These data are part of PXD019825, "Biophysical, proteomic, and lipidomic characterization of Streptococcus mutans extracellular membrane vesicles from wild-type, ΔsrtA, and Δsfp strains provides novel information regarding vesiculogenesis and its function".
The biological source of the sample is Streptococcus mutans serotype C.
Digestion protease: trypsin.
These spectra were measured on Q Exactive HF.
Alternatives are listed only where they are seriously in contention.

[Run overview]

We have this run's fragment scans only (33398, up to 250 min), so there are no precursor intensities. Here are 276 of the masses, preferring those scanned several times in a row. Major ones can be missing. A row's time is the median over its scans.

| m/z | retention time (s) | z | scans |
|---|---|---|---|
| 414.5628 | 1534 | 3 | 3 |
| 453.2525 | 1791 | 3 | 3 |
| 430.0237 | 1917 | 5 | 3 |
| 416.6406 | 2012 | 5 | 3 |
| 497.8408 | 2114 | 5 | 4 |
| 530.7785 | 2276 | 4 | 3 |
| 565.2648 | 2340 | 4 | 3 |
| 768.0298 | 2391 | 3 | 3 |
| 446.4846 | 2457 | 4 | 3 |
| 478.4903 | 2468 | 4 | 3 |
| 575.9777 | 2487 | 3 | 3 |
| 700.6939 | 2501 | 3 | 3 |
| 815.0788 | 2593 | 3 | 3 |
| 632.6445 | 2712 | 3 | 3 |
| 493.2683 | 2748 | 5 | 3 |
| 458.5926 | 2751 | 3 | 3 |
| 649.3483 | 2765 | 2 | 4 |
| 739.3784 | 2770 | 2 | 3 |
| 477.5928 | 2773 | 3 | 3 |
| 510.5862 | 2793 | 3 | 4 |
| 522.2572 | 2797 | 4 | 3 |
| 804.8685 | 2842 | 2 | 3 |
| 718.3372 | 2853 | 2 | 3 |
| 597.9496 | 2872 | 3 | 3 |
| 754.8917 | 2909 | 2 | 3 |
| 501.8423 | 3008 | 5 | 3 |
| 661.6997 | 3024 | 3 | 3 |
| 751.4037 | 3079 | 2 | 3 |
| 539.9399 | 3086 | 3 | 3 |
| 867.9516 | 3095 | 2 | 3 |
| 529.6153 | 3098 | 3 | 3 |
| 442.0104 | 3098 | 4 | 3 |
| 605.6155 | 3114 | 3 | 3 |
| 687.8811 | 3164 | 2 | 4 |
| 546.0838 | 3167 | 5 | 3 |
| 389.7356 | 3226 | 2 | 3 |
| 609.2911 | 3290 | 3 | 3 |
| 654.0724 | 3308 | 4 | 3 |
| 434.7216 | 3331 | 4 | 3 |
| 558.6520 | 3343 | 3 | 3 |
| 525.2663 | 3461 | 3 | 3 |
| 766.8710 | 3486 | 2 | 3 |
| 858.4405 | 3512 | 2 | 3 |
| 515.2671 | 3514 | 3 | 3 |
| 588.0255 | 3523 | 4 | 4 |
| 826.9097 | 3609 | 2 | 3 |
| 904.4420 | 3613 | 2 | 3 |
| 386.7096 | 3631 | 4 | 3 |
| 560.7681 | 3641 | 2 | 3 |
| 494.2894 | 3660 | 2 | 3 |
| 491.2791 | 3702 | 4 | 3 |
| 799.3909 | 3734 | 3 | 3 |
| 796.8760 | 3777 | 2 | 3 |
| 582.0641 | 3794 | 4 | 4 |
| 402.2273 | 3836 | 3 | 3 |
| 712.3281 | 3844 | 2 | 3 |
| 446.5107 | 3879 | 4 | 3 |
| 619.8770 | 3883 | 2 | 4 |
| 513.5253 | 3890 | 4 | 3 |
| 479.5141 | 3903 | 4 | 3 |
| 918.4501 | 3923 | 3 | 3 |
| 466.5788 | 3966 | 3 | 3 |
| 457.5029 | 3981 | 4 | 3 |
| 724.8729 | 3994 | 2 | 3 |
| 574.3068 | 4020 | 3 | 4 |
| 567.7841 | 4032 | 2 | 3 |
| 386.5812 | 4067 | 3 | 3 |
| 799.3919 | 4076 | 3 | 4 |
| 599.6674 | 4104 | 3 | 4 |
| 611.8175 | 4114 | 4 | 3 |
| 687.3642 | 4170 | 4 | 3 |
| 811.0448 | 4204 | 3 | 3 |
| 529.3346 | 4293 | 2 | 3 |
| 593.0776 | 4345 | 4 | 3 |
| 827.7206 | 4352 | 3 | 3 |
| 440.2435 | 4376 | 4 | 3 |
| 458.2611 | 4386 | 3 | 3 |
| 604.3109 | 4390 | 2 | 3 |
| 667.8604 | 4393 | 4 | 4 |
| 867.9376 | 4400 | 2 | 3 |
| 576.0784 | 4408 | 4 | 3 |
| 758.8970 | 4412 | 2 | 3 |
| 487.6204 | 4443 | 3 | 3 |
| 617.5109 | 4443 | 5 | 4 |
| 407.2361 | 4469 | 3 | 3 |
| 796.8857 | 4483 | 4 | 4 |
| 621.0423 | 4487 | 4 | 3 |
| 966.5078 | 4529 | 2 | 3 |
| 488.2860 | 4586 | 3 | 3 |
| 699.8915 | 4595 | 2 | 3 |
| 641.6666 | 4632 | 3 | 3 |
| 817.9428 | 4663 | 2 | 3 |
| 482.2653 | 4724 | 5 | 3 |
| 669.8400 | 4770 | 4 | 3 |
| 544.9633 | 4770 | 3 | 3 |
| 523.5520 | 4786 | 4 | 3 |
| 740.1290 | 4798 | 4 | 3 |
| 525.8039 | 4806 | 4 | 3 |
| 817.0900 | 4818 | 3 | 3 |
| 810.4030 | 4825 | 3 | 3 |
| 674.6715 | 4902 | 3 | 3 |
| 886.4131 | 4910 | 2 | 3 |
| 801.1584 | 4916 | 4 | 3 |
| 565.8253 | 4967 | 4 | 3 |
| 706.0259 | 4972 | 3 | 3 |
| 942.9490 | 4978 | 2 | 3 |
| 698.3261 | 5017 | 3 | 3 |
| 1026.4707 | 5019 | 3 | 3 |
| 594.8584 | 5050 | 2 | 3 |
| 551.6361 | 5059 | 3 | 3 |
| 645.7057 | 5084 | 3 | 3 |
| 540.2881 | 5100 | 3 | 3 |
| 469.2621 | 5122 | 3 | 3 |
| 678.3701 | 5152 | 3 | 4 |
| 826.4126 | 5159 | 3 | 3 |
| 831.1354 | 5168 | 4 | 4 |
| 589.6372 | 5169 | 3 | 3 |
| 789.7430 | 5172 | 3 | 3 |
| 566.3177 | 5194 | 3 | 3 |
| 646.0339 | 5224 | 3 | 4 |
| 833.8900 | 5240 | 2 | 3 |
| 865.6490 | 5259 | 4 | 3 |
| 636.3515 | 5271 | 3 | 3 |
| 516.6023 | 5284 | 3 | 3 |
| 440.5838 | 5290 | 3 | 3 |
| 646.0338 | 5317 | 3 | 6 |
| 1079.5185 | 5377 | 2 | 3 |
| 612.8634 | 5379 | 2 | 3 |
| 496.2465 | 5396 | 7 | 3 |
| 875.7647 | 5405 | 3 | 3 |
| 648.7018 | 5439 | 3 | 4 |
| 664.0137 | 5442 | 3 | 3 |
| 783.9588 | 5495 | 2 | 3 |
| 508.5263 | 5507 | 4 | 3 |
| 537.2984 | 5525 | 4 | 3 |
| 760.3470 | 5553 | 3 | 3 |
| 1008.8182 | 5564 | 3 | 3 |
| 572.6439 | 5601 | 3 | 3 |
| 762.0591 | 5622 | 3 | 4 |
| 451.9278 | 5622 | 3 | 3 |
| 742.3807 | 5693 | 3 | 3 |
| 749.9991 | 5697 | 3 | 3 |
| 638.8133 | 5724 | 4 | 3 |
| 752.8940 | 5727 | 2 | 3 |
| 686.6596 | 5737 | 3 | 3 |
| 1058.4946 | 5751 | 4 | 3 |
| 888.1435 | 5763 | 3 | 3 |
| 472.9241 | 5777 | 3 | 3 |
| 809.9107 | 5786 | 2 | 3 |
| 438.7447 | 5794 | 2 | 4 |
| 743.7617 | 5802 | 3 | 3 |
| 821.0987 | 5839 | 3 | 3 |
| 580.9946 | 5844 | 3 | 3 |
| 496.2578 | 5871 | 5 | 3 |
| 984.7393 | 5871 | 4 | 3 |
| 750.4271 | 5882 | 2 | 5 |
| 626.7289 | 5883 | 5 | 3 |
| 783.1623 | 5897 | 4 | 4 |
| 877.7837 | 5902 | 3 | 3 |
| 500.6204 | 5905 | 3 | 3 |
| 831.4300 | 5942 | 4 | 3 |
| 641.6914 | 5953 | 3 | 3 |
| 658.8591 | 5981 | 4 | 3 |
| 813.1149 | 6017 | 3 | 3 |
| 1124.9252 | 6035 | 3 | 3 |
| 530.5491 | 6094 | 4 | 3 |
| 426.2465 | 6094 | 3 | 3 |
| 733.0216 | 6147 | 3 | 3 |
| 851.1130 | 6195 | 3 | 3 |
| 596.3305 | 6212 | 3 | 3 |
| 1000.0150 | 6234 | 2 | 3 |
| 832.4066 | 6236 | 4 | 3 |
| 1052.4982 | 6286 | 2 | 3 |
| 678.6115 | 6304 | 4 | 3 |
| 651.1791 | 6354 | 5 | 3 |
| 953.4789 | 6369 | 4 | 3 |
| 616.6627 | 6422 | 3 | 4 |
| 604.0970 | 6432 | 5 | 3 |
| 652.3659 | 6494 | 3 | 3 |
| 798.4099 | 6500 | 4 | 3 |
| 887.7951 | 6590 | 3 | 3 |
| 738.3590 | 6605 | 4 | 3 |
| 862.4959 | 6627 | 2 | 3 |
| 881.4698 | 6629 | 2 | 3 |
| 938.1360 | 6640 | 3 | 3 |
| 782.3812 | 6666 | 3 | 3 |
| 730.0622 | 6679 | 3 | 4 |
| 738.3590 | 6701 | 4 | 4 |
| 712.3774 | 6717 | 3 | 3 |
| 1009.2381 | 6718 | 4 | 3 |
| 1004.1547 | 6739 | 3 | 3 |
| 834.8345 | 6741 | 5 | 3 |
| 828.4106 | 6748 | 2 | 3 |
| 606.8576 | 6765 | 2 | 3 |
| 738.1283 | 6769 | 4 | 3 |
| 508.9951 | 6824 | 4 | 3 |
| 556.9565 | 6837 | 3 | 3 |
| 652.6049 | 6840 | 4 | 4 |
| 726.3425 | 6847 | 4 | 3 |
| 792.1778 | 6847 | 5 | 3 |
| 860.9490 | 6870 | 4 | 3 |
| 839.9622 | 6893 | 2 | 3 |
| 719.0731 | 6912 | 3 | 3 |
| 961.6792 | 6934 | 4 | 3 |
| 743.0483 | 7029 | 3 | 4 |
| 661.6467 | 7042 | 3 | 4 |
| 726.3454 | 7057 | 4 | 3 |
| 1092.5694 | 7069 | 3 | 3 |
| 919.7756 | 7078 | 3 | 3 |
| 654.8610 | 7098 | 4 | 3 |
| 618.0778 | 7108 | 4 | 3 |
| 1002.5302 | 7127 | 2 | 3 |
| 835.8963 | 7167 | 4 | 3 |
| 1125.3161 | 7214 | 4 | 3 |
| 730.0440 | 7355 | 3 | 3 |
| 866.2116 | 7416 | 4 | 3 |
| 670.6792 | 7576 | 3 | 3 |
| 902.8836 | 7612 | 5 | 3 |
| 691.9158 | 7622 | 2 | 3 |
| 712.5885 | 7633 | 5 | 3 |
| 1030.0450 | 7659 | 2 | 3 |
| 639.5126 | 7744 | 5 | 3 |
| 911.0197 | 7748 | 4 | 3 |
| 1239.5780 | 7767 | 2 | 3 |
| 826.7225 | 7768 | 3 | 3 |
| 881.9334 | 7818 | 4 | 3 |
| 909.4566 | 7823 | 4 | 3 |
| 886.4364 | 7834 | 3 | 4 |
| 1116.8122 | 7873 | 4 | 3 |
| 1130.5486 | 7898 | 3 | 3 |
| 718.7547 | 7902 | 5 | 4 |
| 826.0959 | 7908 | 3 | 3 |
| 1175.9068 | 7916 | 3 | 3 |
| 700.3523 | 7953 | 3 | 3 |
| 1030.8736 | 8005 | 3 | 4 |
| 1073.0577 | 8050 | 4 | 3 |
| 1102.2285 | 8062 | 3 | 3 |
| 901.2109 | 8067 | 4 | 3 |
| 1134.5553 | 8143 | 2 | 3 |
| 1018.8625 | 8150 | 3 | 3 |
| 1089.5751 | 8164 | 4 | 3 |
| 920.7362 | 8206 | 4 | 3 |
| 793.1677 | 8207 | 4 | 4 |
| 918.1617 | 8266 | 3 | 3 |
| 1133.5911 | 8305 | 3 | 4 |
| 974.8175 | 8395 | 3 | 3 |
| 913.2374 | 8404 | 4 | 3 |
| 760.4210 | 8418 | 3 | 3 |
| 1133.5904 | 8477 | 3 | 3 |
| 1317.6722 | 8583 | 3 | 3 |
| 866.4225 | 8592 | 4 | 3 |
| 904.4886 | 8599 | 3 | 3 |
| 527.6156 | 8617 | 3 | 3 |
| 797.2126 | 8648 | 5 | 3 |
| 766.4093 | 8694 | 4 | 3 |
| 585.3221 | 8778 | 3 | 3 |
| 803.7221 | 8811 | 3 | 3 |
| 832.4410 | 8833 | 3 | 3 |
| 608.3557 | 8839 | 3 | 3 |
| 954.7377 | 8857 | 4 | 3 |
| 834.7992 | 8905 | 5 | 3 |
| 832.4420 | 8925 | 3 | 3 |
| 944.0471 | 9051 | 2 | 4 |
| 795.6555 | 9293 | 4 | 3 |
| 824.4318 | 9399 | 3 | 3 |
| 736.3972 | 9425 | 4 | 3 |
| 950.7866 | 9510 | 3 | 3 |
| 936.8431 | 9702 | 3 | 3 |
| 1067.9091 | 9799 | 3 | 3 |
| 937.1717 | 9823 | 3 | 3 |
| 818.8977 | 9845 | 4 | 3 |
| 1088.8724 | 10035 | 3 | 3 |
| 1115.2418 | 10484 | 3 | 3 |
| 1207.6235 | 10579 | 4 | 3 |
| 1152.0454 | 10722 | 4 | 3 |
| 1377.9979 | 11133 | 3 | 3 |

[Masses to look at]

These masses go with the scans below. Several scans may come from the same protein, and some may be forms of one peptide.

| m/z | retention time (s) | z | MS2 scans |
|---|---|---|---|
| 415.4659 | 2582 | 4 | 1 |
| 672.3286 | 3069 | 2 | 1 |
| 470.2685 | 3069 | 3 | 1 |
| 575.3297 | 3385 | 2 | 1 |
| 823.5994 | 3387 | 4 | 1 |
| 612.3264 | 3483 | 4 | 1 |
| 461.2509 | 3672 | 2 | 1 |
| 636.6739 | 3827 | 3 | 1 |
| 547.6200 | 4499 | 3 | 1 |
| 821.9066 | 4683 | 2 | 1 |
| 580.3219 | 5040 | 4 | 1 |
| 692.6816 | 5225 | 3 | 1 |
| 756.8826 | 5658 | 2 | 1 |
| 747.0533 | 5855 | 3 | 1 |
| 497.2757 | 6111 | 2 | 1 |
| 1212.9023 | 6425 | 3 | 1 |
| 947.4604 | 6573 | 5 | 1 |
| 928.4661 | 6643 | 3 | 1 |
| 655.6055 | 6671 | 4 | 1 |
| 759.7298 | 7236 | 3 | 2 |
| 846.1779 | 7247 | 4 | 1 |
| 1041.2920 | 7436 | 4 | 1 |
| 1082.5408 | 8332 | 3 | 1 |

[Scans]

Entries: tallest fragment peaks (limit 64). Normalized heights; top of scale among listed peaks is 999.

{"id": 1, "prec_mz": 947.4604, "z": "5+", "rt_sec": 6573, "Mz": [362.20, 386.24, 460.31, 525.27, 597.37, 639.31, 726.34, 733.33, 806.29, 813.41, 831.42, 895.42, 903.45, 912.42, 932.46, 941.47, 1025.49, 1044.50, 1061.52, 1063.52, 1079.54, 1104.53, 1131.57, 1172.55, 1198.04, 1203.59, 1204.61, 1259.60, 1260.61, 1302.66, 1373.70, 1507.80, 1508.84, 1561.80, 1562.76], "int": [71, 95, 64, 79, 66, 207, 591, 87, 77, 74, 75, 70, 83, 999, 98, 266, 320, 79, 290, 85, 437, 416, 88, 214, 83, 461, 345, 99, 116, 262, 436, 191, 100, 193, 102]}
Peptide: VTVVFYGDHLPGLYPESAFKKDPDSQYQTDYFIWSNYNTK
Posterior probability: 60%
Other contenders: VTVVFYGDHLPGLYPESAFKKDPNSQYQTDYFIWSNYNTK as its M+1 isotope - 30%
Source protein: ORF7 protein (ORF7, O82879), if the peptide is right
Marked peaks for the leading candidate: 362.20: y(3), 525.27: y(4), 639.31: y(5), 726.34: y(6), 912.42: y(7), 1025.49: y(8), 1061.52: b(28)^3+, 1131.57: b(10), 1172.55: y(9), 1373.70: b(25)-NH3^2+, 1561.80: b(14)
Probable co-eluting peptide: ELDKPTFTFPTIC[Carbamidomethyl]SNC[Carbamidomethyl]SAGTAIAVVYNDDHSLLK, charge 4, m/z 946.96; its peaks: 460.31: y(4), 597.37: y(5), 941.47: y(8), 1079.54: b(9), 1104.53: y(9), 1203.59: y(10), 1302.66: y(11)

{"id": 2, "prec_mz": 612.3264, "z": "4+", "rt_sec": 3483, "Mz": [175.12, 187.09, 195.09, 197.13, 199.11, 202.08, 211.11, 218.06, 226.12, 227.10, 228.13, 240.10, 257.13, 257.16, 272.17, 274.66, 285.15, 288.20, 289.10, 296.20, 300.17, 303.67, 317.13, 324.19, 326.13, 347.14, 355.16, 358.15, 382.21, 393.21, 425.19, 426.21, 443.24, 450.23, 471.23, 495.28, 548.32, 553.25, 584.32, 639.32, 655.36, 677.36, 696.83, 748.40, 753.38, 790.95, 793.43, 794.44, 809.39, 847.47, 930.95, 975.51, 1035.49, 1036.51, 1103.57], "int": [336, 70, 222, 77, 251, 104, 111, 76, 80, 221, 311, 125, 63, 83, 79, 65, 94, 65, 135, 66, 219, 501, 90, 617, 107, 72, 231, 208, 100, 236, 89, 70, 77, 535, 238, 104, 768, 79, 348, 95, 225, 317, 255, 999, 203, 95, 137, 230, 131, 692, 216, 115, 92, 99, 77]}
Peptide: none found

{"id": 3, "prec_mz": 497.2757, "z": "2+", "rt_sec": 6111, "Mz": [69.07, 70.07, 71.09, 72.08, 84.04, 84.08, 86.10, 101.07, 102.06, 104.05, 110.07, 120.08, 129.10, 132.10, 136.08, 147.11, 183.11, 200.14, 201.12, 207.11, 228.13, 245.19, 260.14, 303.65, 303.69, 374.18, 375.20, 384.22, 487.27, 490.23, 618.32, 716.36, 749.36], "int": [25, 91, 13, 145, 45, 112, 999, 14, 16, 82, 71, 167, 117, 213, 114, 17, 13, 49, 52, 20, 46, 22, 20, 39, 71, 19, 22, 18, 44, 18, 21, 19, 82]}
Peptide: MKNLFDIL
Posterior probability: 99%
Other contenders: n/a
Source protein: GntR family transcriptional regulator (IGS65_002930, A0AAX1K4J9)
Marked peaks: 84.08: imm K-NH3, 86.10: imm L/I, 104.05: imm M, 120.08: imm F, 132.10: y(1), 200.14: int. NL-CO, 228.13: int. NL, 245.19: y(2), 260.14: b(2), 374.18: b(3), 487.27: b(4), 490.23: int. NLFD, 749.36: b(6)

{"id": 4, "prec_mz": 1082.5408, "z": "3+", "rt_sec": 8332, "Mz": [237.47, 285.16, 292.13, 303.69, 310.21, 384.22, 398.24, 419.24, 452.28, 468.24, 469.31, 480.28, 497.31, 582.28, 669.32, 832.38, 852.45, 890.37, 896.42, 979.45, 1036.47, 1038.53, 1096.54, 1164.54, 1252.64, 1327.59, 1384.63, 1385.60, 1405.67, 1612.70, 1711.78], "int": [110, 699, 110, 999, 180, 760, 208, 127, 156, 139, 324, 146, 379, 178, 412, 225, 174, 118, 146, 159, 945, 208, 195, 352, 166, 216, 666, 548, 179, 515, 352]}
Peptide: IVNGIPVISQVNNWVDIGYQGFYSNASYK
Posterior probability: 90%
Other contenders: n/a
Source protein: ORF7 protein (ORF7, O82879)
Marked peaks: 285.16: int. NGI, 292.13: int. YQ, 310.21: int. IPV, 384.22: b(4), 468.24: y(4), 469.31: a(5), 480.28: b(5)-NH3, 497.31: b(5), 582.28: y(5), 669.32: y(6), 832.38: y(7), 979.45: y(8), 1036.47: y(9), 1164.54: y(10), 1327.59: y(11), 1384.63: y(12), 1612.70: y(14), 1711.78: y(15)

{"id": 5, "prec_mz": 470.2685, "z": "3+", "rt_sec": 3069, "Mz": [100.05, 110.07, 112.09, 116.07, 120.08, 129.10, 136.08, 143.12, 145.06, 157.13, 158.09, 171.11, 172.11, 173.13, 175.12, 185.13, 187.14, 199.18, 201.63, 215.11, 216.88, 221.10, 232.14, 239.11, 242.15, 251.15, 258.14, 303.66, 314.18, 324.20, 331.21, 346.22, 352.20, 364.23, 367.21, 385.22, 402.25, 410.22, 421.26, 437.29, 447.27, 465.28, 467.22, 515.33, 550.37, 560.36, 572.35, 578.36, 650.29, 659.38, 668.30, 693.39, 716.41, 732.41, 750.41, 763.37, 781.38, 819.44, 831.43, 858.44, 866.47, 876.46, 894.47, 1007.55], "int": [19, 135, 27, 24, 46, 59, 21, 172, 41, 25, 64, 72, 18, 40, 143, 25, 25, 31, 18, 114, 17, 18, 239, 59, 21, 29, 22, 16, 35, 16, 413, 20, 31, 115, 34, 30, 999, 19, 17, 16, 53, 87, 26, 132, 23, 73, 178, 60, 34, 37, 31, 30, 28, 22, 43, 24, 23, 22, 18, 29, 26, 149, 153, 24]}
Peptide: unassigned

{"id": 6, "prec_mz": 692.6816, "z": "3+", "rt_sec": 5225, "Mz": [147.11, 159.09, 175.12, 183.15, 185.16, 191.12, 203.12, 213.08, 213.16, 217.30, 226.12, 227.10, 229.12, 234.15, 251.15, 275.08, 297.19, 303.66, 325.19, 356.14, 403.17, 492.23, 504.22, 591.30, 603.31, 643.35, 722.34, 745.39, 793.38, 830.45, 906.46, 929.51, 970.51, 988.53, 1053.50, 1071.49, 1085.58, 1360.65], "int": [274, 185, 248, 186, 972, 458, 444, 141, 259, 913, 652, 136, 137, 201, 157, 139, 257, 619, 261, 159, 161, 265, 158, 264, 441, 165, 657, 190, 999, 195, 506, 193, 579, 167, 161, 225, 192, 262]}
Peptide: LVNC[Carbamidomethyl]KTPEEVLAMVEESK
Posterior probability: 99%
Other contenders: n/a
Source protein: Ascorbate-specific PTS system EIIA component (rmpA, Q93DA9)
Marked peaks: 147.11: y(1), 185.16: a(2), 213.16: b(2), 227.10: int. PE, 229.12: int. EV, 234.15: y(2), 275.08: int. NC[Carbamidomethyl], 356.14: int. PEE, 403.17: int. NC[Carbamidomethyl]K, 492.23: y(4), 504.22: int. NC[Carbamidomethyl]KT, 591.30: y(5), 722.34: y(6), 793.38: y(7), 906.46: y(8), 1053.50: b(9)-H2O, 1071.49: b(9), 1360.65: y(12)

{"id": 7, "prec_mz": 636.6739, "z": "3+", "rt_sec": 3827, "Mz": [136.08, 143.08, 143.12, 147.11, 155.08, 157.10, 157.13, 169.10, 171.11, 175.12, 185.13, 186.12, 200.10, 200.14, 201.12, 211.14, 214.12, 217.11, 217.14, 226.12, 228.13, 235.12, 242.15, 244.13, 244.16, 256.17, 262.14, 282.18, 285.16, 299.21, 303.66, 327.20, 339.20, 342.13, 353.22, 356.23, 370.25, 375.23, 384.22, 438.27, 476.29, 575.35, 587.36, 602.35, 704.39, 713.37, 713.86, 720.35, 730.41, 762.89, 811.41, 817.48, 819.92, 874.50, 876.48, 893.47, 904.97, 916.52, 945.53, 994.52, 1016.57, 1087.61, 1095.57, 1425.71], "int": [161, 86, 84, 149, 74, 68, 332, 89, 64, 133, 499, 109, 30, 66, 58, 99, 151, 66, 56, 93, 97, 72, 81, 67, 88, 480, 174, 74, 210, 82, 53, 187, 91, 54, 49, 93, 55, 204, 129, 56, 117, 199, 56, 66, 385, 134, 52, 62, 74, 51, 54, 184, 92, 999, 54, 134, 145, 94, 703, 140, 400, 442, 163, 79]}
Peptide: VGLNVSDKTTYQNILDK
Posterior probability: 99%
Other contenders: n/a
Source protein: ORF7 protein (ORF7, O82879)
Marked peaks: 136.08: imm Y, 147.11: y(1), 157.10: b(2), 244.13: y(2)-H2O, 262.14: y(2), 285.16: int. GLN, 327.20: int. LNV, 356.23: a(4), 375.23: y(3), 384.22: b(4), 602.35: y(5), 713.37: y(12)^2+, 730.41: y(6), 762.89: y(13)^2+, 811.41: y(14)-NH3^2+, 819.92: y(14)^2+, 893.47: y(7), 904.97: y(16)^2+, 994.52: y(8), 1095.57: y(9), 1425.71: y(12)

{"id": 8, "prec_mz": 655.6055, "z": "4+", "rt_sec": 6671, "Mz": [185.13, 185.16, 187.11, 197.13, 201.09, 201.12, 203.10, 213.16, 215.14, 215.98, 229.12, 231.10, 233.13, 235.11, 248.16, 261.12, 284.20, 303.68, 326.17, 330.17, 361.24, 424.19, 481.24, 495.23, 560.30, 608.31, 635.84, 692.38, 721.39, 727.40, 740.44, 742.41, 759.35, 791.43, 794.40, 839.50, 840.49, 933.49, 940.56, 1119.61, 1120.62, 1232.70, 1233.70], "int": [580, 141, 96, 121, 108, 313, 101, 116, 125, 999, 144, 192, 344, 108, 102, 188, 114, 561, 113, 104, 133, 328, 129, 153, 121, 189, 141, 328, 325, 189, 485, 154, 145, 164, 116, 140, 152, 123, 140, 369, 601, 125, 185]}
Peptide: VSPYYALLTEVLDNTTVGHGKLTK
Posterior probability: 90%
Other contenders: n/a
Source protein: ORF7 protein (ORF7, O82879)
Marked peaks: 187.11: b(2), 248.16: y(2), 361.24: y(3), 635.84: y(12)^2+, 692.38: y(13)^2+, 740.44: y(7), 791.43: b(22)^3+, 794.40: b(7), 839.50: y(8), 940.56: y(9)

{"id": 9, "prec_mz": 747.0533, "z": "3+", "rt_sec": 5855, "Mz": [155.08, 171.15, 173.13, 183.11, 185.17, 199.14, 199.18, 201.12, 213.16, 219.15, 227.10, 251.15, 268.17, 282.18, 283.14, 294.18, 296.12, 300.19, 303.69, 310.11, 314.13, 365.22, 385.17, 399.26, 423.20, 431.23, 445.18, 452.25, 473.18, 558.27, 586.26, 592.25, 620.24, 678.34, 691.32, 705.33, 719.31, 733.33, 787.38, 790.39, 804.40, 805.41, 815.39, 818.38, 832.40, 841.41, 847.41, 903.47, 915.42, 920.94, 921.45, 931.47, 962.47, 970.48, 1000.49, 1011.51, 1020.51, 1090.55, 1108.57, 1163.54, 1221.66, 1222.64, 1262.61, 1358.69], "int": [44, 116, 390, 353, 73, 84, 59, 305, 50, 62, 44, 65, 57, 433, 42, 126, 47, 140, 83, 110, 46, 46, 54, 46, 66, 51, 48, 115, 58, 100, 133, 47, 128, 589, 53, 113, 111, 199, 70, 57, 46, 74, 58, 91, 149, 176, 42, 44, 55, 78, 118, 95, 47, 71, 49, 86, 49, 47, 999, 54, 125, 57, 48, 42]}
Peptide: VTVVFYGDHLPGLYPESAFK
Posterior probability: 99%
Other contenders: n/a
Source protein: ORF7 protein (ORF7, O82879)
Marked peaks: 155.08: int. PG, 171.15: int. VV-CO, 173.13: a(2), 183.11: y(3)^2+, 199.14: int. VV, 201.12: b(2), 227.10: int. PE, 251.15: int. HL, 268.17: int. LPG, 282.18: b(3)-H2O, 294.18: y(2), 296.12: int. PES-H2O, 300.19: b(3), 310.11: int. GDH, 314.13: int. PES, 365.22: y(3), 385.17: int. PESA, 399.26: b(4), 423.20: int. GDHL, 431.23: int. PGLY, 452.25: y(4), 473.18: int. YGDH, 678.34: y(6), 841.41: y(7), 847.41: y(15)^2+, 920.94: y(16)^2+, 921.45: y(16)^2+ iso1, 970.48: y(17)^2+, 1000.49: b(9)-H2O, 1011.51: y(9), 1090.55: y(10)-H2O, 1108.57: y(10), 1221.66: y(11), 1358.69: y(12)

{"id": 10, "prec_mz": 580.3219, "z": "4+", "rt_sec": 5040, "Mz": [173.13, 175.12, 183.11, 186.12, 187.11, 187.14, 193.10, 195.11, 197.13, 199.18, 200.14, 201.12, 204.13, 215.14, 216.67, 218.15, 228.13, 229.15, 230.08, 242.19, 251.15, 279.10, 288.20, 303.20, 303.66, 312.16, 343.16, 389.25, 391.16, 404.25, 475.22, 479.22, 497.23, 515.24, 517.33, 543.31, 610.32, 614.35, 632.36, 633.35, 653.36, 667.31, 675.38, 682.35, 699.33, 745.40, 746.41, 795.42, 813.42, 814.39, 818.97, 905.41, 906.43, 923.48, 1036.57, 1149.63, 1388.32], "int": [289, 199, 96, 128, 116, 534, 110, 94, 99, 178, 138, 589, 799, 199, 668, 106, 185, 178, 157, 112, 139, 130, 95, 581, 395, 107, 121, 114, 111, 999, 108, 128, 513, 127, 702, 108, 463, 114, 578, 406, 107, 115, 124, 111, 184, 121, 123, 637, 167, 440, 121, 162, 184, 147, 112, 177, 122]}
Peptide: EQKEIANDLKLIQYDITVGK
Posterior probability: 99%
Other contenders: n/a
Source protein: ORF7 protein (ORF7, O82879)
Marked peaks: 173.13: int. TV-CO, 183.11: int. TV-H2O, 186.12: y(2)-H2O, 187.11: y(2)-NH3, 187.14: int. IT-CO, 197.13: int. IT-H2O, 201.12: int. TV, 204.13: y(2), 215.14: int. IT, 230.08: int. ND, 242.19: int. LK, 279.10: int. YD, 303.20: y(3), 343.16: int. NDL, 404.25: y(4), 497.23: b(4)-H2O, 515.24: b(4), 517.33: y(5), 610.32: b(5)-H2O, 614.35: y(6)-H2O, 632.36: y(6), 795.42: y(7), 813.42: b(7), 923.48: y(8), 1036.57: y(9)

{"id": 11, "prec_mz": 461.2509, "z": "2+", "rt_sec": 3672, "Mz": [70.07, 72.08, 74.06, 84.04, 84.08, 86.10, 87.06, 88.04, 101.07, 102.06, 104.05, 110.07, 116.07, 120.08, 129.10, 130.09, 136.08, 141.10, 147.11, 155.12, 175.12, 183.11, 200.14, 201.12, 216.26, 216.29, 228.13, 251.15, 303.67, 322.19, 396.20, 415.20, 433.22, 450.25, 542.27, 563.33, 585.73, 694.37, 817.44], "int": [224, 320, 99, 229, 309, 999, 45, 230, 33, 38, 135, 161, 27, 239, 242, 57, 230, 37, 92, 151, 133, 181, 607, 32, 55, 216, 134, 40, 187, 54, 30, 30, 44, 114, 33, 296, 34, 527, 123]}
Peptide: NLMLQFR
Posterior probability: 99%
Other contenders: n/a
Source protein: Anaerobic ribonucleoside-triphosphate reductase-activating protein (nrdG, A0AAX1K292)
Marked peaks: 84.04: imm Q-NH3, 86.10: imm L/I, 87.06: a(1), 101.07: imm Q, 104.05: imm M, 120.08: imm F, 175.12: y(1), 200.14: a(2), 228.13: b(2), 322.19: y(2), 433.22: y(3)-NH3, 450.25: y(3), 563.33: y(4), 694.37: y(5)

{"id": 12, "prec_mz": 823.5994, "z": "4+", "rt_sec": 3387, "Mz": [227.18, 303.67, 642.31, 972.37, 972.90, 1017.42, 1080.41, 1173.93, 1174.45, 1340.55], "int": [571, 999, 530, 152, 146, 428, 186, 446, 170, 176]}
Peptide: IIATGYNGGVADTDNC[Carbamidomethyl]DDVGHEMEDGHC[Carbamidomethyl]IR
Posterior probability: 60%
Other contenders: n/a
Source protein: Competence protein ComE (IGS65_009210, A0AAX1K251), if the peptide is right
Marked peaks: 227.18: b(2), 642.31: y(5), 972.37: y(16)^2+, 1017.42: y(8), 1080.41: y(18)^2+, 1340.55: y(11)

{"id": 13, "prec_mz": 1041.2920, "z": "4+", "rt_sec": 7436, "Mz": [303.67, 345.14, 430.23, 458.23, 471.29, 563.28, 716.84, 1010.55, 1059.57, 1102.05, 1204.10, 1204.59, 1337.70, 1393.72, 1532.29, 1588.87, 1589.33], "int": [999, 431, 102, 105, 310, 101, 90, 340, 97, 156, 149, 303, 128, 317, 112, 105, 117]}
Peptide: TENISNQTVIYILSESFSDPDRVQGVNLSRDVIPNIK as its M+1 isotope
Posterior probability: 45%
Other contenders: n/a
Source protein: ORF7 protein (ORF7, O82879), if the peptide is right
Marked peaks: 345.14: b(3), 458.23: b(4), 471.29: y(4), 1010.55: y(18)^2+, 1059.57: y(19)-NH3^2+

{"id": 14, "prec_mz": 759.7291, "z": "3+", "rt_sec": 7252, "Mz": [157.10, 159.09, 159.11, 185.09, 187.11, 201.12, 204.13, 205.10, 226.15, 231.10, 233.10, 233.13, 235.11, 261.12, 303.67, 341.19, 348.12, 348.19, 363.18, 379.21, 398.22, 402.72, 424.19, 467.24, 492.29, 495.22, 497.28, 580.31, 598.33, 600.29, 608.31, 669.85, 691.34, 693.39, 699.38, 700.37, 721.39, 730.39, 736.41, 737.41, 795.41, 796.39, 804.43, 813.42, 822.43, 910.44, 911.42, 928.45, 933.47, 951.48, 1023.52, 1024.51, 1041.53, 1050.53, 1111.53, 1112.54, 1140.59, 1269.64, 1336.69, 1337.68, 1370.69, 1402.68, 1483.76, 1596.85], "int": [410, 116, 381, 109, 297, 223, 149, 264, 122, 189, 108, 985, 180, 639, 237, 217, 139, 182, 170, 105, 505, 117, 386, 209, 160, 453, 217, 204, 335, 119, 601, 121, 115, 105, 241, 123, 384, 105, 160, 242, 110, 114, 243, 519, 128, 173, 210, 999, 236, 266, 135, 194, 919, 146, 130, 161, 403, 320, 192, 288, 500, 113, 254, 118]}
Compared with scan 8, this peptide measures about 342.23 Da lighter. Recurring here: scan 8's b(2). Moved by the same mass: that scan's y(7) to 398.22 (y(4) here), y(8) to 497.28 (y(5) here), y(9) to 598.33 (y(6) here).
Peptide: VSPYYALLTEVLDNTTVGHGK
Posterior probability: 99%
Other contenders: n/a
Source protein: ORF7 protein (ORF7, O82879)
Marked peaks: 157.10: int. VG, 159.11: a(2), 185.09: int. SP, 187.11: b(2), 201.12: int. TV, 204.13: y(2), 231.10: int. TE, 233.13: int. PY-CO, 235.11: int. YA, 261.12: int. PY, 341.19: y(3), 348.19: int. YAL, 398.22: y(4), 424.19: int. PYY, 495.22: int. PYYA, 497.28: y(5), 598.33: y(6), 608.31: int. PYYAL, 699.38: y(7), 721.39: int. PYYALL, 795.41: y(8)-H2O, 796.39: y(8)-NH3, 813.42: y(8), 910.44: y(9)-H2O, 911.42: y(9)-NH3, 928.45: y(9), 1023.52: y(10)-H2O, 1024.51: y(10)-NH3, 1041.53: y(10), 1140.59: y(11), 1269.64: y(12), 1370.69: y(13), 1483.76: y(14), 1596.85: y(15)
Probable co-eluting peptide: TMDIGGDKELPYFDLPKEMNPFLGFR, charge 4, m/z 758.37; its peaks: 233.10: b(2), 348.12: b(3), 379.21: y(3), 492.29: y(4), 736.41: y(6)

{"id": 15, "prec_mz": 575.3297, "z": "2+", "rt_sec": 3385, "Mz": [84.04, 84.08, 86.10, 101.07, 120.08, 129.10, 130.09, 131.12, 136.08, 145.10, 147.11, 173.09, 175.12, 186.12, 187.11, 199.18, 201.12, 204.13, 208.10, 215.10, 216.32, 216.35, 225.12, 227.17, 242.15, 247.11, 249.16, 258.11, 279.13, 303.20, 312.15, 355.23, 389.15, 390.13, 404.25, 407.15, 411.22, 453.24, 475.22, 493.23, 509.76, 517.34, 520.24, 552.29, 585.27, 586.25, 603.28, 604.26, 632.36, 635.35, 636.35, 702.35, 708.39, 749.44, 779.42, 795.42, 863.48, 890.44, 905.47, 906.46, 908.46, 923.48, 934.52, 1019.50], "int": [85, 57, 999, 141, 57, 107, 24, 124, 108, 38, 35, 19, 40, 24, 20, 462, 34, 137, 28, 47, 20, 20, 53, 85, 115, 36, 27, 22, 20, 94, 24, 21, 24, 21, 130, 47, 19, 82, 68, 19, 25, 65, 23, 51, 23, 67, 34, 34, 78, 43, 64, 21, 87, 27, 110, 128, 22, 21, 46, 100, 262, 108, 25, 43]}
Compared with scan 10, this peptide measures about 1168.61 Da lighter. Recurring here: that scan's y(2), y(3), y(4), y(5), y(6), y(7) and y(8).
Peptide: LIQYDITVGK
Posterior probability: 99%
Other contenders: n/a
Source protein: ORF7 protein (ORF7, O82879)
Marked peaks: 84.04: imm Q-NH3, 84.08: imm K-NH3, 86.10: imm L/I, 101.07: imm Q, 129.10: y(1)-H2O, 130.09: y(1)-NH3, 136.08: imm Y, 147.11: y(1), 186.12: y(2)-H2O, 187.11: y(2)-NH3, 199.18: a(2), 201.12: int. TV, 204.13: y(2), 227.17: b(2), 242.15: int. IQ, 303.20: y(3), 355.23: b(3), 404.25: y(4), 407.15: int. QYD, 453.24: y(8)-H2O^2+, 493.23: int. YDIT, 517.34: y(5), 520.24: int. IQYD, 632.36: y(6), 795.42: y(7), 905.47: y(8)-H2O, 906.46: y(8)-NH3, 923.48: y(8)

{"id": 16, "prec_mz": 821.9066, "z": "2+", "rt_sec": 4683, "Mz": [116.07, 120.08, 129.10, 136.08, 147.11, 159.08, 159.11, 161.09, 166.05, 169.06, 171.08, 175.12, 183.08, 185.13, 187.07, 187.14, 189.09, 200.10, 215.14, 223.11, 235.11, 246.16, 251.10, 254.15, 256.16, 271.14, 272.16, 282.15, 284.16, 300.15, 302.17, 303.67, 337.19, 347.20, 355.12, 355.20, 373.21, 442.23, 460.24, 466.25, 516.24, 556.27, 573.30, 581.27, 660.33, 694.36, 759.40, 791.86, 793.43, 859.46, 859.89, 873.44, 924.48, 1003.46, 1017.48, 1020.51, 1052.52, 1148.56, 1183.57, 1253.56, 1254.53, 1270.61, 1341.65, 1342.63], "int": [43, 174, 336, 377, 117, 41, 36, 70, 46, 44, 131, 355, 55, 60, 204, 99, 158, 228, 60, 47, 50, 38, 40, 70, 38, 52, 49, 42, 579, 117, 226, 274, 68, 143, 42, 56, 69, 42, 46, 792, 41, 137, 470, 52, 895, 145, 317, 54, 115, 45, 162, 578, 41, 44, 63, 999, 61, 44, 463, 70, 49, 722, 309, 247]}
Peptide: STLASYFNVSPETAR
Posterior probability: 99%
Other contenders: n/a
Source protein: GntR family transcriptional regulator (IGS65_002930, A0AAX1K4J9)
Marked peaks: 120.08: imm F, 136.08: imm Y, 159.08: int. AS, 161.09: a(2), 171.08: b(2)-H2O, 175.12: y(1), 185.13: int. LA, 187.14: int. TL-CO, 189.09: b(2), 215.14: int. TL, 223.11: int. SY-CO, 246.16: y(2), 251.10: int. SY, 254.15: int. LAS-H2O, 272.16: int. LAS, 284.16: b(3)-H2O, 302.17: b(3), 347.20: y(3), 355.20: b(4)-H2O, 373.21: b(4), 442.23: b(5)-H2O, 460.24: b(5), 556.27: y(5)-NH3, 573.30: y(5), 660.33: y(6), 759.40: y(7), 873.44: y(8), 1020.51: y(9), 1052.52: b(10)-H2O, 1183.57: y(10), 1270.61: y(11), 1341.65: y(12)

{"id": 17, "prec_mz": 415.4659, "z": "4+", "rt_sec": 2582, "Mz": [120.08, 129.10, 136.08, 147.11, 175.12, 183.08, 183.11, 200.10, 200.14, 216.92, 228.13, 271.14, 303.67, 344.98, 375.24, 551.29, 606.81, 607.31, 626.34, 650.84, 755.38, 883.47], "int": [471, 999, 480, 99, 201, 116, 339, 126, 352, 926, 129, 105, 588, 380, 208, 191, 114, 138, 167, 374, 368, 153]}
Peptide: MNLAQAFKENHSIR
Posterior probability: 99%
Other contenders: n/a
Source protein: Ascorbate-specific PTS system EIIA component (rmpA, Q93DA9)
Marked peaks: 120.08: imm F, 175.12: y(1), 271.14: int. AQA, 375.24: y(3), 551.29: y(9)^2+, 606.81: y(10)-NH3^2+, 607.31: y(10)-NH3^2+ iso1, 626.34: y(5), 650.84: y(11)^2+, 755.38: y(6), 883.47: y(7)

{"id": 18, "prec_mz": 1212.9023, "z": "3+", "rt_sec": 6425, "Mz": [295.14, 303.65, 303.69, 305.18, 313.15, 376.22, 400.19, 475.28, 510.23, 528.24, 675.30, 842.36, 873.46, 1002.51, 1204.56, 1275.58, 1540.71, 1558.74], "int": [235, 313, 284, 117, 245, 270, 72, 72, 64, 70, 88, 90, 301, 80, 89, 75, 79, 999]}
Peptide: INPSQSQFFSVMTMQNHVPWASDEPSDVVATGK as its M+2 isotope
Posterior probability: 35%
Other contenders: IN[Deamidated]PSQSQFFSVMTMQNHVPWASDEPSDVVATGK as its M+1 isotope - 10%; INPSQSQFFSVMTMQN[Deamidated]HVPWASDEPSDVVATGK as its M+1 isotope - 5%
Source protein: ORF7 protein (ORF7, O82879), if the peptide is right
Marked peaks for the leading candidate: 295.14: int. FF, 305.18: y(3), 313.15: int. PSQ, 376.22: y(4), 475.28: y(5), 510.23: int. SQFF, 528.24: int. PSQSQ, 675.30: int. PSQSQF, 873.46: y(9), 1002.51: y(10), 1204.56: y(12), 1540.71: y(15)-H2O, 1558.74: y(15)

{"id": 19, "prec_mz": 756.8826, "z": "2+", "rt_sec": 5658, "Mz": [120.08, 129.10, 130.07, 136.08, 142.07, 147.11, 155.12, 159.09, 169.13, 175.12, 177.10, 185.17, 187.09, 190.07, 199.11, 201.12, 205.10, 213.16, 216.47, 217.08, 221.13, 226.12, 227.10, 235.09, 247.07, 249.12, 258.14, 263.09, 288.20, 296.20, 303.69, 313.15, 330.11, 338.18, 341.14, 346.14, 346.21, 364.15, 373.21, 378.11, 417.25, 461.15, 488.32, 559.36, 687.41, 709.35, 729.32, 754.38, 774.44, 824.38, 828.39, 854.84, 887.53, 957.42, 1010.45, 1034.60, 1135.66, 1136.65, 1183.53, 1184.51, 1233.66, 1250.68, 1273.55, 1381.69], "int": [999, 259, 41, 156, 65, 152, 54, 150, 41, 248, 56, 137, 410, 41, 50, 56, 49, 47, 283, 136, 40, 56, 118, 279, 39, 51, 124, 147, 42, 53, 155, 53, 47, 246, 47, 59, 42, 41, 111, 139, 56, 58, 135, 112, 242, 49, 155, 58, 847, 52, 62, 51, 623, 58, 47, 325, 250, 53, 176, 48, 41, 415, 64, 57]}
Peptide: MMDTFLSQASLIR
Posterior probability: 99%
Other contenders: n/a
Source protein: GntR family transcriptional regulator (IGS65_002930, A0AAX1K4J9)
Marked peaks: 120.08: imm F, 175.12: y(1), 201.12: int. LS, 217.08: int. DT, 221.13: int. TF-CO, 235.09: a(2), 247.07: int. MD, 249.12: int. TF, 263.09: b(2), 288.20: y(2), 346.14: int. DTF-H2O, 364.15: int. DTF, 378.11: b(3), 461.15: b(4)-H2O, 488.32: y(4), 559.36: y(5), 687.41: y(6), 774.44: y(7), 887.53: y(8), 1034.60: y(9), 1233.66: y(11)-NH3, 1250.68: y(11)

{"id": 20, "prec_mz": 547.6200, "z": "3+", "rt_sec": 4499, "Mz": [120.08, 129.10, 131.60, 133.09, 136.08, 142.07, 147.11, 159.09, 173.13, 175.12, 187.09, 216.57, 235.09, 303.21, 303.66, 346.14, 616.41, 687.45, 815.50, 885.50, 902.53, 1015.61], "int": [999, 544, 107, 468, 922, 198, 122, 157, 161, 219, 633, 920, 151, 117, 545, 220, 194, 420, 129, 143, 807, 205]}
Against scan 19, the neutral mass is about 128.09 Da heavier. Shifted by that mass: that scan's y(1) to 303.21 (y(2) here), y(4) to 616.41 (y(5) here), y(5) to 687.45 (y(6) here), y(6) to 815.50 (y(7) here), y(7) to 902.53 (y(8) here).
Peptide: MMDTFLSQASLIRK
Posterior probability: 99%
Other contenders: n/a
Source protein: GntR family transcriptional regulator (IGS65_002930, A0AAX1K4J9)
Marked peaks: 120.08: imm F, 129.10: y(1)-H2O, 147.11: y(1), 235.09: a(2), 303.21: y(2), 616.41: y(5), 687.45: y(6), 815.50: y(7), 885.50: y(8)-NH3, 902.53: y(8), 1015.61: y(9)

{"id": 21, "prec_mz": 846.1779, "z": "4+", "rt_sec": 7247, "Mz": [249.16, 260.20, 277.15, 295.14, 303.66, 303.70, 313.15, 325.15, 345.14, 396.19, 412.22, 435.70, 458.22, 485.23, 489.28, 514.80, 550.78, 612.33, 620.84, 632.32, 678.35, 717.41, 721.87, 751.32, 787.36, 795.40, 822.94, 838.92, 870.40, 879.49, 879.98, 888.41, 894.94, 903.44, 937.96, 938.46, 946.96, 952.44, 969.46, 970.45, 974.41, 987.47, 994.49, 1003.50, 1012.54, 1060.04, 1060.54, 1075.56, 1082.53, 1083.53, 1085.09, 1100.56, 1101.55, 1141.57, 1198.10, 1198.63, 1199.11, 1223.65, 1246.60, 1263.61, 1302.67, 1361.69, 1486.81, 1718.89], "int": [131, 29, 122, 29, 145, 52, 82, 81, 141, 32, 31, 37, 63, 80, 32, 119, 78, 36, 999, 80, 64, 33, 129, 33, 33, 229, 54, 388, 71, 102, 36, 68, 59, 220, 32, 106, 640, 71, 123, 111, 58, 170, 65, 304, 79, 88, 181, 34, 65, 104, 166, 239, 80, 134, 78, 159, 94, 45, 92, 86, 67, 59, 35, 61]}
Peptide: TENISNQTVIYILSESFSDPDRVQGVNLSR
Posterior probability: 99%
Other contenders: n/a
Source protein: ORF7 protein (ORF7, O82879)
Marked peaks: 249.16: int. IY-CO, 277.15: int. IY, 345.14: b(3), 458.22: b(4), 489.28: y(4), 514.80: y(9)^2+, 612.33: y(11)-NH3^2+, 620.84: y(11)^2+, 678.35: y(12)^2+, 721.87: y(13)^2+, 787.36: b(7), 795.40: y(14)^2+, 838.92: y(15)^2+, 870.40: b(8)-H2O, 888.41: b(8), 903.44: y(16)^2+, 937.96: y(17)-H2O^2+, 946.96: y(17)^2+, 969.46: b(9)-H2O, 970.45: b(9)-NH3, 987.47: b(9), 994.49: y(18)-H2O^2+, 1003.50: y(18)^2+, 1060.04: y(19)^2+, 1060.54: y(19)^2+ iso1, 1083.53: b(10)-NH3, 1100.56: b(10), 1141.57: y(20)^2+, 1223.65: y(11)-NH3, 1246.60: b(11)-NH3, 1263.61: b(11)

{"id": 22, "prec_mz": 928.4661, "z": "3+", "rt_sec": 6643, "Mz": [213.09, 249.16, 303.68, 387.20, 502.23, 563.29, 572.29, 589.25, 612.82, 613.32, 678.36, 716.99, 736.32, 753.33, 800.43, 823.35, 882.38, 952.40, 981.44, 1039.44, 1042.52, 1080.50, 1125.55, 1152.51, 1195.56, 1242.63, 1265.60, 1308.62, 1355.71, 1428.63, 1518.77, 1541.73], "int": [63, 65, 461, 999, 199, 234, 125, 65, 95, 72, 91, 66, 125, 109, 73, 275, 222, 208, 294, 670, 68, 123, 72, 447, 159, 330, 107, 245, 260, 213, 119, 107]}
Peptide: VRTENISNQTVIYILSESFSDPDR
Posterior probability: 99%
Other contenders: n/a
Source protein: ORF7 protein (ORF7, O82879)
Marked peaks: 213.09: int. DP, 387.20: y(3), 502.23: y(4), 563.29: b(10)-H2O^2+, 572.29: b(10)^2+, 589.25: y(5), 612.82: b(11)-H2O^2+, 613.32: b(11)-NH3^2+, 678.36: b(12)^2+, 736.32: y(6), 800.43: b(7), 823.35: y(7), 952.40: y(8), 1039.44: y(9), 1042.52: b(9), 1125.55: b(10)-H2O, 1152.51: y(10), 1242.63: b(11), 1265.60: y(11), 1355.71: b(12), 1428.63: y(12), 1518.77: b(13), 1541.73: y(13)

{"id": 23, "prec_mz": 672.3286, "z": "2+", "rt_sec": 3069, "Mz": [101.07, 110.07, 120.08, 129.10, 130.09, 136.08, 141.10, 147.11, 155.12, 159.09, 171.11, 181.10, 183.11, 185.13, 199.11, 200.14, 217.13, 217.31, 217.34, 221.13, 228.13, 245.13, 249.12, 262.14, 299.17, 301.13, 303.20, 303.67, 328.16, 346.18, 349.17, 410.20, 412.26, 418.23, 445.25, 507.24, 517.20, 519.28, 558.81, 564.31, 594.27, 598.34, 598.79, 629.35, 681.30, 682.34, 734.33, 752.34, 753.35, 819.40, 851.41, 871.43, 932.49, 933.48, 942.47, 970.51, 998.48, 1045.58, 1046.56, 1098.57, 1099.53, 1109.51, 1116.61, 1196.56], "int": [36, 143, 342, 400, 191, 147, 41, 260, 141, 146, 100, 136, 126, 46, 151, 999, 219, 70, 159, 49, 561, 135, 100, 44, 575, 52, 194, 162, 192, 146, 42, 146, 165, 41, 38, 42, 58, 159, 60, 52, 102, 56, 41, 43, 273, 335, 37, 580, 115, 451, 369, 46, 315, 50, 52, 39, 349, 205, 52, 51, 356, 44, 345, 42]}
Peptide: FPTFVASSGTSDK
Posterior probability: 99%
Other contenders: n/a
Source protein: ORF7 protein (ORF7, O82879)
Marked peaks: 120.08: imm F, 129.10: y(1)-H2O, 130.09: y(1)-NH3, 147.11: y(1), 217.13: a(2), 245.13: b(2), 262.14: y(2), 328.16: b(3)-H2O, 346.18: b(3), 349.17: y(3), 445.25: int. PTFV, 507.24: y(5), 594.27: y(6), 598.79: y(12)^2+, 681.30: y(7), 734.33: y(8)-H2O, 752.34: y(8), 819.40: b(8)-H2O, 851.41: y(9), 998.48: y(10), 1099.53: y(11), 1196.56: y(12)

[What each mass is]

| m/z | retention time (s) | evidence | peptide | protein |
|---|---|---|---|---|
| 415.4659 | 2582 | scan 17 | MNLAQAFKENHSIR | rmpA |
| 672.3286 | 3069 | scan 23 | FPTFVASSGTSDK | ORF7 |
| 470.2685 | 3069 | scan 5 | unknown | - |
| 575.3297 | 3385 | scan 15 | LIQYDITVGK | ORF7 |
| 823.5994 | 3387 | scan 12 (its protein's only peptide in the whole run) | IIATGYNGGVADTDNC[Carbamidomethyl]DDVGHEMEDGHC[Carbamidomethyl]IR (uncertain) | Competence protein ComE (A0AAX1K251), if the peptide is right (rests on one peptide) |
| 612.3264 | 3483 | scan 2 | unknown | - |
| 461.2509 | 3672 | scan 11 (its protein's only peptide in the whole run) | NLMLQFR | nrdG (rests on one peptide) |
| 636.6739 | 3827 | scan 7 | VGLNVSDKTTYQNILDK | ORF7 |
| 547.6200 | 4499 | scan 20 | MMDTFLSQASLIRK | GntR family transcriptional regulator (A0AAX1K4J9) |
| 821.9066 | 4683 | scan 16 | STLASYFNVSPETAR | GntR family transcriptional regulator (A0AAX1K4J9) |
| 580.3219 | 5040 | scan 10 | EQKEIANDLKLIQYDITVGK | ORF7 |
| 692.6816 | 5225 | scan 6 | LVNC[Carbamidomethyl]KTPEEVLAMVEESK | rmpA |
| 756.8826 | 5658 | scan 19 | MMDTFLSQASLIR | GntR family transcriptional regulator (A0AAX1K4J9) |
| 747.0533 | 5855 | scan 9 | VTVVFYGDHLPGLYPESAFK | ORF7 |
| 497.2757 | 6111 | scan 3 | MKNLFDIL | GntR family transcriptional regulator (A0AAX1K4J9) |
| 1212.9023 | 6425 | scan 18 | INPSQSQFFSVMTMQNHVPWASDEPSDVVATGK as its M+2 isotope (only a guess) | ORF7, if the peptide is right |
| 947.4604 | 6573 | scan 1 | VTVVFYGDHLPGLYPESAFKKDPDSQYQTDYFIWSNYNTK (uncertain) | ORF7, if the peptide is right |
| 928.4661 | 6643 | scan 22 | VRTENISNQTVIYILSESFSDPDR | ORF7 |
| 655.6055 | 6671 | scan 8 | VSPYYALLTEVLDNTTVGHGKLTK | ORF7 |
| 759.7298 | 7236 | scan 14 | VSPYYALLTEVLDNTTVGHGK | ORF7 |
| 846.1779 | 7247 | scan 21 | TENISNQTVIYILSESFSDPDRVQGVNLSR | ORF7 |
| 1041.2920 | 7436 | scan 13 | TENISNQTVIYILSESFSDPDRVQGVNLSRDVIPNIK as its M+1 isotope (only a guess) | ORF7, if the peptide is right |
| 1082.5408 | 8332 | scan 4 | IVNGIPVISQVNNWVDIGYQGFYSNASYK | ORF7 |

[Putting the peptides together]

- Scans 3, 16, 19 and 20: 4 peptides of GntR family transcriptional regulator (IGS65_002930, A0AAX1K4J9). These scans cover residues 39-53, 118-131 and 203-210 of its 210 residues.
- Scans 4, 7, 8, 9, 10, 14, 15, 21, 22 and 23: 10 peptides of ORF7 protein (ORF7, O82879). These scans cover residues 381-409, 452-483, 578-590, 597-613, 684-703 and 747-790 of its 803 residues. Scans 1, 13 and 18 may belong here too.
- Scans 6 and 17: 2 peptides of Ascorbate-specific PTS system EIIA component (rmpA, Q93DA9). These scans cover residues 1-14 and 132-149 of its 161 residues.